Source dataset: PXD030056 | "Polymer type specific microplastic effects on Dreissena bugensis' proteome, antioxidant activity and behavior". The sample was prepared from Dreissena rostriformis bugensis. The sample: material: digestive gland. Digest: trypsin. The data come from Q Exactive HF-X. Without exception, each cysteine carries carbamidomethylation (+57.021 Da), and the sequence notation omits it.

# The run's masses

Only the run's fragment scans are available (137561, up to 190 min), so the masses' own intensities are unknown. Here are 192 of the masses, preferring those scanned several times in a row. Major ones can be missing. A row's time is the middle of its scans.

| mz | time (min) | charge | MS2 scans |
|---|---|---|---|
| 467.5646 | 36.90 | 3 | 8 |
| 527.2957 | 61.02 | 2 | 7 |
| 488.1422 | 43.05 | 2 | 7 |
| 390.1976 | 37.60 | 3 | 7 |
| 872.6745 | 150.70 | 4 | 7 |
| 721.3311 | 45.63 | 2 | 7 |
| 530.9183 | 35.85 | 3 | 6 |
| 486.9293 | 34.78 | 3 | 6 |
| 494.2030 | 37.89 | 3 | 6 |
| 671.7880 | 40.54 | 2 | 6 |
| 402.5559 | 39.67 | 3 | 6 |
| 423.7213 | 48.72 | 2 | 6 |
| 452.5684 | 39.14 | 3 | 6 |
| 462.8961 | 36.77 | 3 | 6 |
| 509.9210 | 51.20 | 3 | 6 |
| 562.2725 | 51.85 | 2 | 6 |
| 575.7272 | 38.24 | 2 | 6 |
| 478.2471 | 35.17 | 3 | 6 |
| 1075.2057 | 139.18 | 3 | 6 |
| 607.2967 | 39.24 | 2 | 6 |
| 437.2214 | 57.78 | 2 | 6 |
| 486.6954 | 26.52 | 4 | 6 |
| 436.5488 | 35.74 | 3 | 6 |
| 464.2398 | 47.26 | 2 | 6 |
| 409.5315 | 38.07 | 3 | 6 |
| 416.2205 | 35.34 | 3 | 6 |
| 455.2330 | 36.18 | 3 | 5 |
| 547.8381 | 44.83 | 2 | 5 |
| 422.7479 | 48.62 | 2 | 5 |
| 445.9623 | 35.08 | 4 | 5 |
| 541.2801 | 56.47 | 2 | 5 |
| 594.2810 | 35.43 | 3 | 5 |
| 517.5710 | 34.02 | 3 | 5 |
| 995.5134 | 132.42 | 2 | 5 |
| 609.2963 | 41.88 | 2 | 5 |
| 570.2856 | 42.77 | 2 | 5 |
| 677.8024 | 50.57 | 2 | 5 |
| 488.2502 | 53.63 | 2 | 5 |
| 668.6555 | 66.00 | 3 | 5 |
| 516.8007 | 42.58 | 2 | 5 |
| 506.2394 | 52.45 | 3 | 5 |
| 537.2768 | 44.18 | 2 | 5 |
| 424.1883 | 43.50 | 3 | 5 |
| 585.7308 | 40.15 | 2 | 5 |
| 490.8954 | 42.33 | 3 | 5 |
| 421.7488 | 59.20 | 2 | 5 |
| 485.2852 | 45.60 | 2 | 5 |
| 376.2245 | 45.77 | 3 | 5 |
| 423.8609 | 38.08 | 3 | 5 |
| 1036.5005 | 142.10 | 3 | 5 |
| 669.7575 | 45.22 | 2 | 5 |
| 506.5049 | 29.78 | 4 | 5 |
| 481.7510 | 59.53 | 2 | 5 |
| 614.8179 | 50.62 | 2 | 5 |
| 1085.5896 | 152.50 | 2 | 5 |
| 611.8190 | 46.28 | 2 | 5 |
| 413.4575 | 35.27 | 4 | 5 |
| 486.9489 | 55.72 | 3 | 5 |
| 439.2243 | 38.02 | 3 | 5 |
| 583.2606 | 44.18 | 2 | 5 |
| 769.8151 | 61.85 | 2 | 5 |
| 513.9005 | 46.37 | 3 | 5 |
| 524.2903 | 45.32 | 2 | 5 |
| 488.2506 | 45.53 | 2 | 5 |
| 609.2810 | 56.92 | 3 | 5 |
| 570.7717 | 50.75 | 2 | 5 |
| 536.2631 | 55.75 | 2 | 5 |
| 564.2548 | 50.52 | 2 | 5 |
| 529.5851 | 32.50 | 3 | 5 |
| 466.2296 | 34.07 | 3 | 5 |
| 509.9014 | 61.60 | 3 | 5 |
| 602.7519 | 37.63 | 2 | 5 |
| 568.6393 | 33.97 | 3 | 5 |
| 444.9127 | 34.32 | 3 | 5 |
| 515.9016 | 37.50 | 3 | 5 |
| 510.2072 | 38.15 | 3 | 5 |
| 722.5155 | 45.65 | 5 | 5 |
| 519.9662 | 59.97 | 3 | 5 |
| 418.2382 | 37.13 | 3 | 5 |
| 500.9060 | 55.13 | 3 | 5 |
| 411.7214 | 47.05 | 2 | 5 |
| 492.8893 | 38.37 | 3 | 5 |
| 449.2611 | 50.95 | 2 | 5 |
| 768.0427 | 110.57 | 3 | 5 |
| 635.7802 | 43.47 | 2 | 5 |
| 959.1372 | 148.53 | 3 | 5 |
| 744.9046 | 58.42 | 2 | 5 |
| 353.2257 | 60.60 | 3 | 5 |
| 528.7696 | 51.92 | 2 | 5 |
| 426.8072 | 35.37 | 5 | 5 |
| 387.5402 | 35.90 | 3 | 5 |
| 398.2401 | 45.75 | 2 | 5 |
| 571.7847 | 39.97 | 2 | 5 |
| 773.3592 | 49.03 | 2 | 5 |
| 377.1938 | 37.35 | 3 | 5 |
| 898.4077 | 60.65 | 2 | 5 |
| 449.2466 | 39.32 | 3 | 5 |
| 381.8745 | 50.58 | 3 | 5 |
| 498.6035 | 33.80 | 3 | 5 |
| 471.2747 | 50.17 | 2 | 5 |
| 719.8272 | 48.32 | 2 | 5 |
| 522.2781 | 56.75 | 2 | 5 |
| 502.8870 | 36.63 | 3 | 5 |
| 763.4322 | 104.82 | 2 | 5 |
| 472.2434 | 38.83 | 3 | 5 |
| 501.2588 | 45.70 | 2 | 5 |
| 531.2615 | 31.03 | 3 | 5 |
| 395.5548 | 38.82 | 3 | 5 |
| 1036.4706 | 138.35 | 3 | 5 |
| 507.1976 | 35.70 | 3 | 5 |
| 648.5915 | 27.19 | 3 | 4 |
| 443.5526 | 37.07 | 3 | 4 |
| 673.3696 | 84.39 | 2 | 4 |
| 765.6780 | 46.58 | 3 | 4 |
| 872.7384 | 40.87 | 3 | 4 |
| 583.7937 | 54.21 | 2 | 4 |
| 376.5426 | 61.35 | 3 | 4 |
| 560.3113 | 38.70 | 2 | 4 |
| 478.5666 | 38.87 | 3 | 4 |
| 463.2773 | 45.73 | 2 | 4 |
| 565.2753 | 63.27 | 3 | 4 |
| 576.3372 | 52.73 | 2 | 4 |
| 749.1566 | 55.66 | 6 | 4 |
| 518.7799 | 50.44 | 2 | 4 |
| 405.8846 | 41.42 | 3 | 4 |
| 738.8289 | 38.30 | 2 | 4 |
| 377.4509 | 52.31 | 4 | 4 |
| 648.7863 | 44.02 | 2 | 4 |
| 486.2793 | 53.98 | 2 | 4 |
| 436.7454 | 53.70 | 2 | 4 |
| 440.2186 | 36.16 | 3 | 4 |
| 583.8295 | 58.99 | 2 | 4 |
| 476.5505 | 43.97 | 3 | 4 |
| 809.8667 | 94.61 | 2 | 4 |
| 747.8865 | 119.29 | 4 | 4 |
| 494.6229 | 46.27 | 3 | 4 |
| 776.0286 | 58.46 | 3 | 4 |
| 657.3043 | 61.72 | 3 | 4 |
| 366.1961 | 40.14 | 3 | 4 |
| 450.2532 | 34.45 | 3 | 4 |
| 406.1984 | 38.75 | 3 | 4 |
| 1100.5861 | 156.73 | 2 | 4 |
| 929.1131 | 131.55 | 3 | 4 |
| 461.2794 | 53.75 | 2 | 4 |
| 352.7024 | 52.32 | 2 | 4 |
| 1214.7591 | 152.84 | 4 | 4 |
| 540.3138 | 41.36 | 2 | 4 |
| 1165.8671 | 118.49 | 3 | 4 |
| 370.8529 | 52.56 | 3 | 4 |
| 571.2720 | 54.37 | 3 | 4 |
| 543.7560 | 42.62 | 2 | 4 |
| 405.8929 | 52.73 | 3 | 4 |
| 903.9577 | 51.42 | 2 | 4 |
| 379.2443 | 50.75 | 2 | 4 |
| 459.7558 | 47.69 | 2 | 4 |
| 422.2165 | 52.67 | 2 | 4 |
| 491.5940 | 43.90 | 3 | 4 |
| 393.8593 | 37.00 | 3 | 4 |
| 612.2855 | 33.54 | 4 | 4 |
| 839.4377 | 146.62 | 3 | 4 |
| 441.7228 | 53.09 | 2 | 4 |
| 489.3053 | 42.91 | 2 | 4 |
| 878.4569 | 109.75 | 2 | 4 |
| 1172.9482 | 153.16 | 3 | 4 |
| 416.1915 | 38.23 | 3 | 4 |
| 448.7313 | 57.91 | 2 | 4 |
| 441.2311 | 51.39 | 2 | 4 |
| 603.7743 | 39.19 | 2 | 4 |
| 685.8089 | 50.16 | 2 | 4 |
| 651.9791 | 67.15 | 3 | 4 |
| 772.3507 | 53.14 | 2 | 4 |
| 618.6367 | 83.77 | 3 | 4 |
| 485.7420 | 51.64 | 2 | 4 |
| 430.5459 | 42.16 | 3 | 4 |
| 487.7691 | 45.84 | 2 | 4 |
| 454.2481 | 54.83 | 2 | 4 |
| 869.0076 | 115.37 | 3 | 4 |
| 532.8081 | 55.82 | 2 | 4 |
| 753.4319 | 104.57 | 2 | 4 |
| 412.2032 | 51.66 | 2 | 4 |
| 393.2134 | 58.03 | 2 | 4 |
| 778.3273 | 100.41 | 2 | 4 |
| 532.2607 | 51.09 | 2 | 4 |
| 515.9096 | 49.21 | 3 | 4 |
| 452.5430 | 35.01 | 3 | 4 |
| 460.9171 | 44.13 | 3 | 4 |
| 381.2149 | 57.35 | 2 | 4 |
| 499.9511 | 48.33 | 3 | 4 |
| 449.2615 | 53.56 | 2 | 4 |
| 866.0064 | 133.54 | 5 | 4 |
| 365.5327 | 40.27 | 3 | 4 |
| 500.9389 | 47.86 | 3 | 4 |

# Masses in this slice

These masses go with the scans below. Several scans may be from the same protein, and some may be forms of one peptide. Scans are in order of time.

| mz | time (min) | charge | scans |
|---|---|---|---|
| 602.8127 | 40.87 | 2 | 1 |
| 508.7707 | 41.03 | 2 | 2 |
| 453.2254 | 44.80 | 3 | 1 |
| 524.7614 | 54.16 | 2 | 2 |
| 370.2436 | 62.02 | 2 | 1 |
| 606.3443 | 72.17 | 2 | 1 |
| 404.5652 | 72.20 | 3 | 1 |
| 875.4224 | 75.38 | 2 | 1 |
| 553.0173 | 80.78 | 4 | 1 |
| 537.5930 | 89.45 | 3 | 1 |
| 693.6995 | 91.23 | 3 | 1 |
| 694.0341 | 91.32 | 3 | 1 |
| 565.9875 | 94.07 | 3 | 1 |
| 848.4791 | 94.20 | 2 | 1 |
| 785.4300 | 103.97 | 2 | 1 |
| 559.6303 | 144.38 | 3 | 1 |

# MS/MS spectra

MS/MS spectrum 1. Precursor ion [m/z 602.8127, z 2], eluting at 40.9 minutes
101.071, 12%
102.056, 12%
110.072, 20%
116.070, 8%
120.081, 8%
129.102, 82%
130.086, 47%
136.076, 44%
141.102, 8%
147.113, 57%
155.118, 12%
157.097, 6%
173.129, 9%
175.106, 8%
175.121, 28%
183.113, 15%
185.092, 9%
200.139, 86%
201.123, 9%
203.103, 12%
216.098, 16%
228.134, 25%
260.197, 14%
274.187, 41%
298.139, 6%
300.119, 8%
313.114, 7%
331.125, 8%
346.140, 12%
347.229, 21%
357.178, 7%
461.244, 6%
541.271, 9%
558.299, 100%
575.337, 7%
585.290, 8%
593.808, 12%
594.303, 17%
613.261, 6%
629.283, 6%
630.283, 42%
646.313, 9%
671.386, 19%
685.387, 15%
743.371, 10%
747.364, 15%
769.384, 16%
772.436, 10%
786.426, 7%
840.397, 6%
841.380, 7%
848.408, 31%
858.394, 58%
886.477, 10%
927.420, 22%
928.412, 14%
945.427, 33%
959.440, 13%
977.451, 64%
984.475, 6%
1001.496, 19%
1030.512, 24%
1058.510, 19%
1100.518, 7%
Interpretation: RTQEDLDSLK
ID confidence: near certain, 99%
Close rivals: none
Ion assignments: 101.071 = imm(Q), 102.056 = imm(E), 129.102 = y1-18, 130.086 = y1-17, 147.113 = y1, 260.197 = y2, 347.229 = y3, 575.337 = y5, 593.808 = prec-18^2, 594.303 = prec-17^2, 613.261 = b5-17, 630.283 = b5, 743.371 = b6, 858.394 = b7, 927.420 = b8-18, 945.427 = b8, 1030.512 = y9-18, 1058.510 = b9

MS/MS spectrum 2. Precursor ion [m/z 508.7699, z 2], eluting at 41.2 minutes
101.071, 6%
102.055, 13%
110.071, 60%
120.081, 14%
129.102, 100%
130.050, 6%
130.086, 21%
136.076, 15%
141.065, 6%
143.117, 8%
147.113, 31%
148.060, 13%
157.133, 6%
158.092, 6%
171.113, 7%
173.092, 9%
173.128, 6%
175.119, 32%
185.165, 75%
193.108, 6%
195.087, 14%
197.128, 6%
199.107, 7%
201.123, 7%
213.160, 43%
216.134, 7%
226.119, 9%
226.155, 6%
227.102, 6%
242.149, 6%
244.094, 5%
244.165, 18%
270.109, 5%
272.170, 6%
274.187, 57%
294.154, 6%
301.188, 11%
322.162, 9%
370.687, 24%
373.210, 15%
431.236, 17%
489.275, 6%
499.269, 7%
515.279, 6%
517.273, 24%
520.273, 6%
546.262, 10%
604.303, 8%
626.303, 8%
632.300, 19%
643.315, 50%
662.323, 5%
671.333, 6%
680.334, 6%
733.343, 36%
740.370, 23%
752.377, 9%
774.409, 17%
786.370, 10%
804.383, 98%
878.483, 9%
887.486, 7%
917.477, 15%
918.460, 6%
Interpretation: VLATDQDVR
ID confidence: near certain, 99%
Close rivals: none
Ion assignments: 101.071 = imm(Q), 158.092 = y1-17, 175.119 = y1, 185.165 = a2, 213.160 = b2, 274.187 = y2, 517.273 = y4, 632.300 = y5, 733.343 = y6, 786.370 = y7-18, 804.383 = y7

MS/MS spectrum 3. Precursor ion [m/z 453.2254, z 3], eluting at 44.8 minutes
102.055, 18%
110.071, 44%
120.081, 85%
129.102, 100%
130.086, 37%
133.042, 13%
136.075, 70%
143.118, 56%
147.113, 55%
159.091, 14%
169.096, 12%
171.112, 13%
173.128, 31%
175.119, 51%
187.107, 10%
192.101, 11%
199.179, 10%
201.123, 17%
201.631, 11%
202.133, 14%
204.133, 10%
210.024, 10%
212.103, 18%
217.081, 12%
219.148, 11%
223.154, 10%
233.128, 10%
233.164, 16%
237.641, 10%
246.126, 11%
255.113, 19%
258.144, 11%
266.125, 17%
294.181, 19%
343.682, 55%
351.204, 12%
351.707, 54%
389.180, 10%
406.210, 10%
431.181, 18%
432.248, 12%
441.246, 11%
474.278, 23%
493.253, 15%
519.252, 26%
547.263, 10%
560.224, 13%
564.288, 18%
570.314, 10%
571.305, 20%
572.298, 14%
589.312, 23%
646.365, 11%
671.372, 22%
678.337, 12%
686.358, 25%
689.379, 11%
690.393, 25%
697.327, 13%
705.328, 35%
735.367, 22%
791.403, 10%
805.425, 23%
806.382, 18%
Interpretation: no peptide assigned

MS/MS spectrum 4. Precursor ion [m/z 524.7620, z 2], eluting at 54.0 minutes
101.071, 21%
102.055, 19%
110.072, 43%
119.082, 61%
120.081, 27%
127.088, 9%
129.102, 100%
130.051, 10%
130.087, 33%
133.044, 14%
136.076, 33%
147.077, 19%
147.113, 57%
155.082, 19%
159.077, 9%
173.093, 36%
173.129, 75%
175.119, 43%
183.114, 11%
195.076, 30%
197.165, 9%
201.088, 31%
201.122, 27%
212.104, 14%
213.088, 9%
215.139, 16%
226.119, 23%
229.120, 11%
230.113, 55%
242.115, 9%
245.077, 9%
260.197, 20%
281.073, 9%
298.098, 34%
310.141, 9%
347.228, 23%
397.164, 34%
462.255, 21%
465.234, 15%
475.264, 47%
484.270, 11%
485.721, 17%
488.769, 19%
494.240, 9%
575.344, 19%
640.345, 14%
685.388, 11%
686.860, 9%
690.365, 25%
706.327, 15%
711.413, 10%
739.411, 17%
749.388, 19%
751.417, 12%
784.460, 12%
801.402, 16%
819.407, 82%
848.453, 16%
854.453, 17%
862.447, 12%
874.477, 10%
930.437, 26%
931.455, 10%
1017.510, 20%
Relative to scan 1, this peptide measures about 156.10 Da lighter. The peaks in common include scan 1's y1, y2, y3 and y5.
Interpretation: TQEDLDSLK
ID confidence: near certain, 99%
Close rivals: none
Ion assignments: 101.071 = imm(Q), 102.055 = imm(E), 129.102 = y1-18, 130.087 = y1-17, 147.113 = y1, 212.104 = b2-18, 213.088 = b2-17, 230.113 = b2, 260.197 = y2, 347.228 = y3, 462.255 = y4, 465.234 = y8-18^2, 575.344 = y5, 690.365 = y6, 801.402 = y7-18, 819.407 = y7, 930.437 = y8-17

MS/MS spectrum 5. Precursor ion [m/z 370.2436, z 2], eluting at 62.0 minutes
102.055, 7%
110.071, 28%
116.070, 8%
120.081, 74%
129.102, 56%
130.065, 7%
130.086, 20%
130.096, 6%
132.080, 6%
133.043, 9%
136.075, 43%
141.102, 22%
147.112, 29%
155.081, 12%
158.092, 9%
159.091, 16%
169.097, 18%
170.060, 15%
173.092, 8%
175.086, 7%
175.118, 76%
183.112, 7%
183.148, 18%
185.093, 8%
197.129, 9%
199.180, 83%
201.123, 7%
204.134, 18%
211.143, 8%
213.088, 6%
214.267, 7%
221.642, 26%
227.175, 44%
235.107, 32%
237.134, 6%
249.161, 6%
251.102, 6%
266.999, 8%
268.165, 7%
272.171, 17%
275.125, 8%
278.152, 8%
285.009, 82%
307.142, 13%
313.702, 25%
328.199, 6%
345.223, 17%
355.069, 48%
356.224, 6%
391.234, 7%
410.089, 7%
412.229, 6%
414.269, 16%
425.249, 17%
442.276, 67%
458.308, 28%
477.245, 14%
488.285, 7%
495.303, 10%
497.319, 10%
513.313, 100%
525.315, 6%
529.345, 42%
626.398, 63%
Interpretation: unknown

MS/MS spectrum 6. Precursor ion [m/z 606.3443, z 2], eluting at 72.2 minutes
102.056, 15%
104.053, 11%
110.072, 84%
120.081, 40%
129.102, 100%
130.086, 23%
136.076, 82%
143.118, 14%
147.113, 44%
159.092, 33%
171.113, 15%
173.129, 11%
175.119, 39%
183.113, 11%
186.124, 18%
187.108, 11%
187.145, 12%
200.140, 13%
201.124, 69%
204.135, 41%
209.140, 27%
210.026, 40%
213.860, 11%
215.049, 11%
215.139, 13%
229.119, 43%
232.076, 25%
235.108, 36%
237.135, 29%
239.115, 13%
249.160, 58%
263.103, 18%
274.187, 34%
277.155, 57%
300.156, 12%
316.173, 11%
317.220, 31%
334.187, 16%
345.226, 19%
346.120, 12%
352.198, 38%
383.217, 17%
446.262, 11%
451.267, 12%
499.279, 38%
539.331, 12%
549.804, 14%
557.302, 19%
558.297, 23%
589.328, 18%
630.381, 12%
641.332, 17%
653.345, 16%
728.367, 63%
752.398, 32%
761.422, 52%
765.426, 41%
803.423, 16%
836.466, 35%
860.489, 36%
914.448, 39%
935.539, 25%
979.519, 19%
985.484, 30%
Interpretation: LTHVMALELGK
ID confidence: near certain, 99%
Close rivals: none
Ion assignments: 102.056 = imm(E), 104.053 = imm(M), 110.072 = imm(H), 129.102 = y1-18, 130.086 = y1-17, 147.113 = y1, 186.124 = y2-18, 187.108 = y2-17, 187.145 = a2, 204.135 = y2, 215.139 = b2, 317.220 = y3, 334.187 = b3-18, 352.198 = b3, 446.262 = y4, 451.267 = b4, 499.279 = y9^2, 549.804 = y10^2, 630.381 = y6, 653.345 = b6, 761.422 = y7, 860.489 = y8
Another precursor seems to contribute: DLAWSSHLER, 2+, precursor 607.30. Ions: 175.119 = y1, 229.119 = b2, 300.156 = b3, 728.367 = y6, 914.448 = y7, 985.484 = y8

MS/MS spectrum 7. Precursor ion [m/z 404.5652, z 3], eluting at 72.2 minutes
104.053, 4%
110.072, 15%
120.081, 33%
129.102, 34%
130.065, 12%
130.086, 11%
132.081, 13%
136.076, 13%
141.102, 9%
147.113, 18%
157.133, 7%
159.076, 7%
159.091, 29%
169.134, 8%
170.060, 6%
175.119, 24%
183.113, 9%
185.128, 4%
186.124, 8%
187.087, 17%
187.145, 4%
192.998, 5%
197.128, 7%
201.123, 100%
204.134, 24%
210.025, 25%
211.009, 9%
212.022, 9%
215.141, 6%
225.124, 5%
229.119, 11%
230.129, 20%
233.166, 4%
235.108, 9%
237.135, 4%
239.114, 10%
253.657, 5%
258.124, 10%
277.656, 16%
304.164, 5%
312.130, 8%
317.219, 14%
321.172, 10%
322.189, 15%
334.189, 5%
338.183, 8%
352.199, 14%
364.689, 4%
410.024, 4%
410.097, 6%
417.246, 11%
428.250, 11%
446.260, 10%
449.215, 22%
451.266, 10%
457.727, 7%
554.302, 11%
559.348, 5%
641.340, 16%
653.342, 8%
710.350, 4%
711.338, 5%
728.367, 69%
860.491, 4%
The same neutral mass as scan 6, in a different charge state and at about the same time. The peaks in common include that scan's b3, b4, b6, y1, y2, y3, y4 and y8.
Interpretation: LTHVMALELGK
ID confidence: near certain, 99%
Close rivals: none
Ion assignments: 104.053 = imm(M), 110.072 = imm(H), 129.102 = y1-18, 130.086 = y1-17, 147.113 = y1, 186.124 = y2-18, 187.145 = a2, 197.128 = b2-18, 204.134 = y2, 215.141 = b2, 317.219 = y3, 334.189 = b3-18, 338.183 = THV internal, 352.199 = b3, 428.250 = y4-18, 446.260 = y4, 451.266 = b4, 559.348 = y5, 653.342 = b6, 860.491 = y8
Another precursor seems to contribute: DLAWSSHLER, 3+, precursor 405.20. Ions: 175.119 = y1, 229.119 = b2, 304.164 = y2, 417.246 = y3, 554.302 = y4, 641.340 = y5, 728.367 = y6

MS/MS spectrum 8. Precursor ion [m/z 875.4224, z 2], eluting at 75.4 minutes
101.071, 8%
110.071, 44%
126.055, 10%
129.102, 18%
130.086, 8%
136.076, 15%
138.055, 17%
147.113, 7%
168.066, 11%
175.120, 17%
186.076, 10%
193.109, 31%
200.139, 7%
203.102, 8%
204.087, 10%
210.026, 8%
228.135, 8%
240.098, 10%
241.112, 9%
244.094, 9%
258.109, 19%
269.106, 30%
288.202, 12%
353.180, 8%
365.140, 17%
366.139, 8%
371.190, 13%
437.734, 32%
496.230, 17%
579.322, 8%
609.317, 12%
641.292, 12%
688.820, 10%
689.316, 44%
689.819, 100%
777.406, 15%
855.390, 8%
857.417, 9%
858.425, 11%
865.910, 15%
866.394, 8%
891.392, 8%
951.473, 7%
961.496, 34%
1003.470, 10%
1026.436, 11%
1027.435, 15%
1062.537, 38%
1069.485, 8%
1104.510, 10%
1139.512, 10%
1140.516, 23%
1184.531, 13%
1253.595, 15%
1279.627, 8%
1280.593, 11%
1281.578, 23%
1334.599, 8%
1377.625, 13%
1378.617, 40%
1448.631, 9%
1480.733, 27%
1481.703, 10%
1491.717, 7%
Interpretation: HMNLILGDCDEFRK as its M+2 isotope
ID confidence: very likely, 85%
Close rivals: something unlisted [long shot, 15%]
Ion assignments: 110.071 = imm(H), 129.102 = y1-18, 130.086 = y1-17, 147.113 = y1, 241.112 = a2, 269.106 = b2, 365.140 = b3-18, 496.230 = b4, 579.322 = y4, 609.317 = b5, 865.910 = prec-17^2, 1026.436 = y8, 1027.435 = y8 13C, 1139.512 = y9, 1140.516 = y9 13C

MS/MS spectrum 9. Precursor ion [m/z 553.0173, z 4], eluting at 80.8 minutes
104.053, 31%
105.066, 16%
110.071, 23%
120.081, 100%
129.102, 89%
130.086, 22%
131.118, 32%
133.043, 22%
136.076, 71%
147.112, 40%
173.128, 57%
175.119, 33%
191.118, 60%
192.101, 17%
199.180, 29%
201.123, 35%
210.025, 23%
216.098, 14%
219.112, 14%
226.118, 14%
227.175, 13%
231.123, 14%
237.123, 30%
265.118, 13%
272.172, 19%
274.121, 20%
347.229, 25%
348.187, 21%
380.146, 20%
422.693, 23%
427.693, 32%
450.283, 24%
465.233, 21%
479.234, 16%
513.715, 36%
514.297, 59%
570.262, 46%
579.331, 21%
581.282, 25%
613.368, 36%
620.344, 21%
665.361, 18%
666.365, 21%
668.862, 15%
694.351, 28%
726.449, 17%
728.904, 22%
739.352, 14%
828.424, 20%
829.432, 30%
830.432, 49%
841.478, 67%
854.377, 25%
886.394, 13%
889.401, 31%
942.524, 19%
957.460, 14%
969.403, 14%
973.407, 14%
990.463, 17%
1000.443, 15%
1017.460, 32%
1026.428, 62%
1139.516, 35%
Interpretation: AFDKHMNLILGDCDEFRK
ID confidence: near certain, 99%
Close rivals: none
Ion assignments: 104.053 = imm(M), 110.071 = imm(H), 120.081 = imm(F), 129.102 = y1-18, 130.086 = y1-17, 133.043 = imm(C(cam)), 147.112 = y1, 191.118 = a2, 219.112 = b2, 422.693 = b7^2, 427.693 = y6^2, 450.283 = y3, 479.234 = b8^2, 513.715 = y8^2, 570.262 = y9^2, 579.331 = y4, 581.282 = b5-18, 694.351 = y5, 854.377 = y6, 957.460 = b8, 969.403 = y7, 1026.428 = y8, 1139.516 = y9

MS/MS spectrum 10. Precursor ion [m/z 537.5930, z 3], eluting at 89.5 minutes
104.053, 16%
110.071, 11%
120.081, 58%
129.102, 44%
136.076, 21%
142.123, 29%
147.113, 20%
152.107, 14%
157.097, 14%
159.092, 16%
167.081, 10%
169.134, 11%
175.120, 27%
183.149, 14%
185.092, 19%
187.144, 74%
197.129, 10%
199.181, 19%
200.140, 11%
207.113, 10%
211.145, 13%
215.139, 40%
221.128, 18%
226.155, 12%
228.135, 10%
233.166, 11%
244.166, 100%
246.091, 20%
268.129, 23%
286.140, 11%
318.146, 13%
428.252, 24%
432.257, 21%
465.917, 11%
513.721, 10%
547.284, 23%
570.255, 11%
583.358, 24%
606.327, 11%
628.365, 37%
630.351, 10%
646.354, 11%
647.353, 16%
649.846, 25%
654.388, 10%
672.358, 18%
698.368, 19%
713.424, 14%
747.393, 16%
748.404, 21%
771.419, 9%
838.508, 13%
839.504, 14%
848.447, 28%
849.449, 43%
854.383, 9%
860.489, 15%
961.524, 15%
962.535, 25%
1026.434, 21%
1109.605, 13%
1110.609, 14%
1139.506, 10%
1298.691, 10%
Against scan 9, this peptide measures about 598.28 Da lighter. Shared peaks include scan 9's y1, y6, y8, y8^2, y9 and y9^2.
Interpretation: MNLILGDCDEFRK
ID confidence: likely, 70%
Close rivals: something unlisted [long shot, 30%]
Ion assignments: 104.053 = imm(M), 120.081 = imm(F), 129.102 = y1-18, 147.113 = y1, 246.091 = b2, 513.721 = y8^2, 570.255 = y9^2, 854.383 = y6, 1026.434 = y8, 1139.506 = y9

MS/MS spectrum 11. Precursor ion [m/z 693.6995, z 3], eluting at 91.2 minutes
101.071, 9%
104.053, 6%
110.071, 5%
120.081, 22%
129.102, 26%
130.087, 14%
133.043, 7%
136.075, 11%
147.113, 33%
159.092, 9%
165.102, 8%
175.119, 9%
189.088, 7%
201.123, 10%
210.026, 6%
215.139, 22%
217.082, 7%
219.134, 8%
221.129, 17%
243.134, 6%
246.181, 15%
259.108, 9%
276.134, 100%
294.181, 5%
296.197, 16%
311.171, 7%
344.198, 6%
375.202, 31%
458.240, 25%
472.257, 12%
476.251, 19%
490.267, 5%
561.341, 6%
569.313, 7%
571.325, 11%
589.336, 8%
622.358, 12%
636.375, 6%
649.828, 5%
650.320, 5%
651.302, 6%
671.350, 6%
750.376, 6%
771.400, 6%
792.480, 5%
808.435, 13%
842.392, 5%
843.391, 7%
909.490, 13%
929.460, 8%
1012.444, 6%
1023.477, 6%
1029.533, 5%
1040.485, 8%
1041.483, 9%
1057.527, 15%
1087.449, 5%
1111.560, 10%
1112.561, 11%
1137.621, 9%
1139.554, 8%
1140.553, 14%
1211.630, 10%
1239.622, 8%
Interpretation: SEVRPTTTGQLTWYQALK
ID confidence: near certain, 99%
Close rivals: none
Ion assignments: 101.071 = imm(Q), 129.102 = y1-18, 130.087 = y1-17, 136.075 = imm(Y), 147.113 = y1, 159.092 = imm(W), 189.088 = a2, 217.082 = b2, 472.257 = b4, 476.251 = YQAL internal, 622.358 = y5, 771.400 = b7, 808.435 = y6, 909.490 = y7, 929.460 = b9, 1029.533 = a10, 1057.527 = b10

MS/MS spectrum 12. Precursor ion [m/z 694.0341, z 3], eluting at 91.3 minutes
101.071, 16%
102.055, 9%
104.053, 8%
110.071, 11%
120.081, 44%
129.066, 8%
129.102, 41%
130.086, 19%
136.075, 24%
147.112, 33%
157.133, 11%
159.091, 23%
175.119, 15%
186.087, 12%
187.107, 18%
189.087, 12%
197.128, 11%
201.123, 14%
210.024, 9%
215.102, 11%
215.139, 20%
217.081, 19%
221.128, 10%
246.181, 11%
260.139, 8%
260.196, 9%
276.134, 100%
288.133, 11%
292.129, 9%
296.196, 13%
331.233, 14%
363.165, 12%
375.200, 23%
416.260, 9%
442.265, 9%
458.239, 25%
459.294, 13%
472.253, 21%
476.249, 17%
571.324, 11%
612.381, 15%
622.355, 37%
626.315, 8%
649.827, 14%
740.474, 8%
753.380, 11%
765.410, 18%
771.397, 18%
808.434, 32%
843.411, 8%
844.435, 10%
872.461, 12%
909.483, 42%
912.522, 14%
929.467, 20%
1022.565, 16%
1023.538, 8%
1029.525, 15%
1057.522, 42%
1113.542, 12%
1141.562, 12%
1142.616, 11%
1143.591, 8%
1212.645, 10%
Interpretation: SEVRPTTTGQLTWYQALK as its M+1 isotope
ID confidence: near certain, 99%
Close rivals: none
Ion assignments: 101.071 = imm(Q), 102.055 = imm(E), 129.102 = y1-18, 130.086 = y1-17, 136.075 = imm(Y), 147.112 = y1, 159.091 = imm(W), 189.087 = a2, 217.081 = b2, 260.196 = y2, 331.233 = y3, 363.165 = YQA internal, 442.265 = y4-17, 459.294 = y4, 472.253 = b4, 476.249 = YQAL internal, 622.355 = y5, 753.380 = b7-18, 771.397 = b7, 808.434 = y6, 909.483 = y7, 929.467 = b9, 1022.565 = y8, 1029.525 = a10, 1057.522 = b10

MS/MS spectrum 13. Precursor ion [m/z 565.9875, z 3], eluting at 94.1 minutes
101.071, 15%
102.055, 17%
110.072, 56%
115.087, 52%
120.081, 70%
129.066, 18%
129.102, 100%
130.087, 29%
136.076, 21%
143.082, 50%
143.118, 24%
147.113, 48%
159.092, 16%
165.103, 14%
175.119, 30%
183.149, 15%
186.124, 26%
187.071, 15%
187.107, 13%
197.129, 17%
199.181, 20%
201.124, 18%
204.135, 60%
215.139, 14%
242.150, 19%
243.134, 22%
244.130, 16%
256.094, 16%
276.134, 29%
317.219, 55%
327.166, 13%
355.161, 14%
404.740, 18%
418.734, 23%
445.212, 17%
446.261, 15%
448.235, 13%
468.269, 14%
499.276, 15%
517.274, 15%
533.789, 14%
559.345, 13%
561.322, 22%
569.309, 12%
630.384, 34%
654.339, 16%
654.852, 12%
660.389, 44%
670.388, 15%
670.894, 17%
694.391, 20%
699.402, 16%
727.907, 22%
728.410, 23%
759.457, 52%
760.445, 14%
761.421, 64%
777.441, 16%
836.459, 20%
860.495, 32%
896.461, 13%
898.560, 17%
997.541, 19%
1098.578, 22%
Relative to scan 6, this peptide measures about 484.27 Da heavier. Recurring here: scan 6's y1, y2, y3, y4, y6, y7, y8 and y9^2. Shifted by that mass: scan 6's b2 to 699.402 (b7 here), b3 to 836.459 (b8 here).
Interpretation: AAVDKLTHVMALELGK
ID confidence: near certain, 99%
Close rivals: none
Ion assignments: 102.055 = imm(E), 110.072 = imm(H), 115.087 = a2, 129.102 = y1-18, 130.087 = y1-17, 143.082 = b2, 147.113 = y1, 186.124 = y2-18, 187.107 = y2-17, 197.129 = LT-18 internal, 204.135 = y2, 215.139 = LT internal, 242.150 = b3, 243.134 = LE internal, 244.130 = DK internal, 317.219 = y3, 418.734 = b8^2, 445.212 = MALE internal, 446.261 = y4, 468.269 = b9^2, 499.276 = y9^2, 533.789 = b10^2, 559.345 = y5, 569.309 = b11^2, 630.384 = y6, 670.388 = y12^2, 670.894 = y12^2 13C, 699.402 = b7, 727.907 = y13^2, 728.410 = y13^2 13C, 761.421 = y7, 777.441 = y14^2, 836.459 = b8, 860.495 = y8, 997.541 = y9

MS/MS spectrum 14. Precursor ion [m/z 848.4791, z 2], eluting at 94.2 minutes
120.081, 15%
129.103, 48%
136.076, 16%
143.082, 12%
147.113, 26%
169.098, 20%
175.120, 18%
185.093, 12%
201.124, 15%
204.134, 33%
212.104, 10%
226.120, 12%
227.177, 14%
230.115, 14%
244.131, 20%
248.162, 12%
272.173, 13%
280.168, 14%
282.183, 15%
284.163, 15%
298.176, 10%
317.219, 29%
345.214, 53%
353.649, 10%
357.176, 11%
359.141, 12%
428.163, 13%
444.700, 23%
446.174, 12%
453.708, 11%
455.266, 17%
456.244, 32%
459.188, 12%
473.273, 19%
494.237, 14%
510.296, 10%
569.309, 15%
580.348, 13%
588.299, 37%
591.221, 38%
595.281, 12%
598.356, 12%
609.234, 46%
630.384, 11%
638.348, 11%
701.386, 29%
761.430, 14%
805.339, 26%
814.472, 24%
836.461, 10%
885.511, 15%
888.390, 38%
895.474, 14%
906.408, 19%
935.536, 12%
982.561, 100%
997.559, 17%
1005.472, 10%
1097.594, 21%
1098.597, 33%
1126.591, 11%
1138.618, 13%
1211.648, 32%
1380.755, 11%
The same neutral mass as scan 13, at another charge and at about the same time. The peaks in common include scan 13's b8, b11^2, y1, y2, y3, y6, y7 and y9.
Interpretation: AAVDKLTHVMALELGK
ID confidence: near certain, 99%
Close rivals: none
Ion assignments: 129.103 = y1-18, 143.082 = b2, 147.113 = y1, 204.134 = y2, 317.219 = y3, 357.176 = b4, 569.309 = b11^2, 580.348 = b6-18, 598.356 = b6, 630.384 = y6, 761.430 = y7, 836.461 = b8, 935.536 = b9, 997.559 = y9, 1098.597 = y10

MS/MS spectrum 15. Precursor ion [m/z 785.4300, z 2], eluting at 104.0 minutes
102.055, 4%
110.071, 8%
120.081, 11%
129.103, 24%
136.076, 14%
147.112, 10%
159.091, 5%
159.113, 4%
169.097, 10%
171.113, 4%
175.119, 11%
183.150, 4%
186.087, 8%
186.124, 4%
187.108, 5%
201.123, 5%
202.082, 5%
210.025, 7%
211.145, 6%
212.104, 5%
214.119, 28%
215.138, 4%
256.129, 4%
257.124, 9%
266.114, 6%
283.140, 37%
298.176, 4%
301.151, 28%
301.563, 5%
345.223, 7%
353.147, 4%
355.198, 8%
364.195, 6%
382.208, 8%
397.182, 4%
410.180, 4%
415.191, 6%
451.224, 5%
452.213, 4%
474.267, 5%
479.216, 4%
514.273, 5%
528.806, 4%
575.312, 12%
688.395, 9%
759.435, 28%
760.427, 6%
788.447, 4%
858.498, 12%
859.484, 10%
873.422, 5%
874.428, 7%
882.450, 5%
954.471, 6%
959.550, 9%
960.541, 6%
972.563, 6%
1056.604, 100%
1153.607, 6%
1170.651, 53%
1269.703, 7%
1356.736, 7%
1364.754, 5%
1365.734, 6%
Interpretation: VNSVNPTVALTELGR
ID confidence: near certain, 99%
Close rivals: none
Ion assignments: 102.055 = imm(E), 159.113 = SV-28 internal, 169.097 = SV-18 internal, 171.113 = VA internal, 175.119 = y1, 186.124 = a2, 187.108 = SV internal, 201.123 = TV internal, 202.082 = NS internal, 212.104 = NP internal, 214.119 = b2, 215.138 = LT internal, 283.140 = b3-18, 298.176 = PTV internal, 301.151 = b3, 345.223 = y3, 382.208 = b4-18, 415.191 = NSVN internal, 474.267 = y4, 528.806 = y10^2, 575.312 = y5, 688.395 = y6, 759.435 = y7, 858.498 = y8, 959.550 = y9, 1056.604 = y10, 1153.607 = y11-17, 1170.651 = y11, 1269.703 = y12, 1356.736 = y13

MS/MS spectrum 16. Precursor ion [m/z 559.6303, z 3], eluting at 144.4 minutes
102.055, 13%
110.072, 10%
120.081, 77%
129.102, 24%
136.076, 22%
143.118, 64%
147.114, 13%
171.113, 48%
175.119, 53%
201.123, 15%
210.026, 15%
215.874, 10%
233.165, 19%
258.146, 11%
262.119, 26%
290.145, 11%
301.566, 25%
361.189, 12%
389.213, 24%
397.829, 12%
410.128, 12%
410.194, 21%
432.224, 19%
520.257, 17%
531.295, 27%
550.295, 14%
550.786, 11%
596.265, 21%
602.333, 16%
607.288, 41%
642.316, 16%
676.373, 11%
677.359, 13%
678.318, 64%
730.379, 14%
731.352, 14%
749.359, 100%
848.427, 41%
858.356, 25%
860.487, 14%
Interpretation: none found

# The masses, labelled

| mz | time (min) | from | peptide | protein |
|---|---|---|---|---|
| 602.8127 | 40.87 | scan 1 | RTQEDLDSLK | Ketoreductase domain-containing protein (A0A9D4M4T5) |
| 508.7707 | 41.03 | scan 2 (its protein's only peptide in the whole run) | VLATDQDVR | Cadherin domain-containing protein (A0A9D4MCP1) (rests on one peptide) |
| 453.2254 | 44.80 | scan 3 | unknown | - |
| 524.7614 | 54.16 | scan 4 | TQEDLDSLK | Ketoreductase domain-containing protein (A0A9D4M4T5) |
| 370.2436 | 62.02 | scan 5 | unknown | - |
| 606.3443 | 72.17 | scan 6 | LTHVMALELGK | Ketoreductase domain-containing protein (A0A9D4M4T5) |
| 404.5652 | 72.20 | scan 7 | LTHVMALELGK | Ketoreductase domain-containing protein (A0A9D4M4T5) |
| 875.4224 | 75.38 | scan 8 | HMNLILGDCDEFRK as its M+2 isotope | Sm protein B (A0A9D4DXQ6) |
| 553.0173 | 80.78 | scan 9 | AFDKHMNLILGDCDEFRK | Sm protein B (A0A9D4DXQ6) |
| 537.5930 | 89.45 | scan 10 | MNLILGDCDEFRK (uncertain) | Sm protein B (A0A9D4DXQ6), if the peptide is right |
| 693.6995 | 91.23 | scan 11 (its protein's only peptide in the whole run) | SEVRPTTTGQLTWYQALK | Peripheral-type benzodiazepine receptor (A0A9D4QLY6) (rests on one peptide) |
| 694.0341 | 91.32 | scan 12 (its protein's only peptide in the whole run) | SEVRPTTTGQLTWYQALK as its M+1 isotope | Peripheral-type benzodiazepine receptor (A0A9D4QLY6) (rests on one peptide) |
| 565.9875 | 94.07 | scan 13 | AAVDKLTHVMALELGK | Ketoreductase domain-containing protein (A0A9D4M4T5) |
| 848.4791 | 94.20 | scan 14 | AAVDKLTHVMALELGK | Ketoreductase domain-containing protein (A0A9D4M4T5) |
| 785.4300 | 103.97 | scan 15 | VNSVNPTVALTELGR | Ketoreductase domain-containing protein (A0A9D4M4T5) |
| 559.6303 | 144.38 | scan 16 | unknown | - |

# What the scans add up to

- Scans 1, 4, 6, 7, 13, 14 and 15: 5 peptides of Ketoreductase domain-containing protein (DPMN_032497, A0A9D4M4T5, Dreissena polymorpha). These scans cover residues 40-49, 155-170 and 175-189 of its 245 residues.
- Scans 8 and 9: 2 peptides of Sm protein B (DPMN_170371, A0A9D4DXQ6, Dreissena polymorpha). These scans cover residues 33-50 of its 178 residues. Scan 10 may belong here too.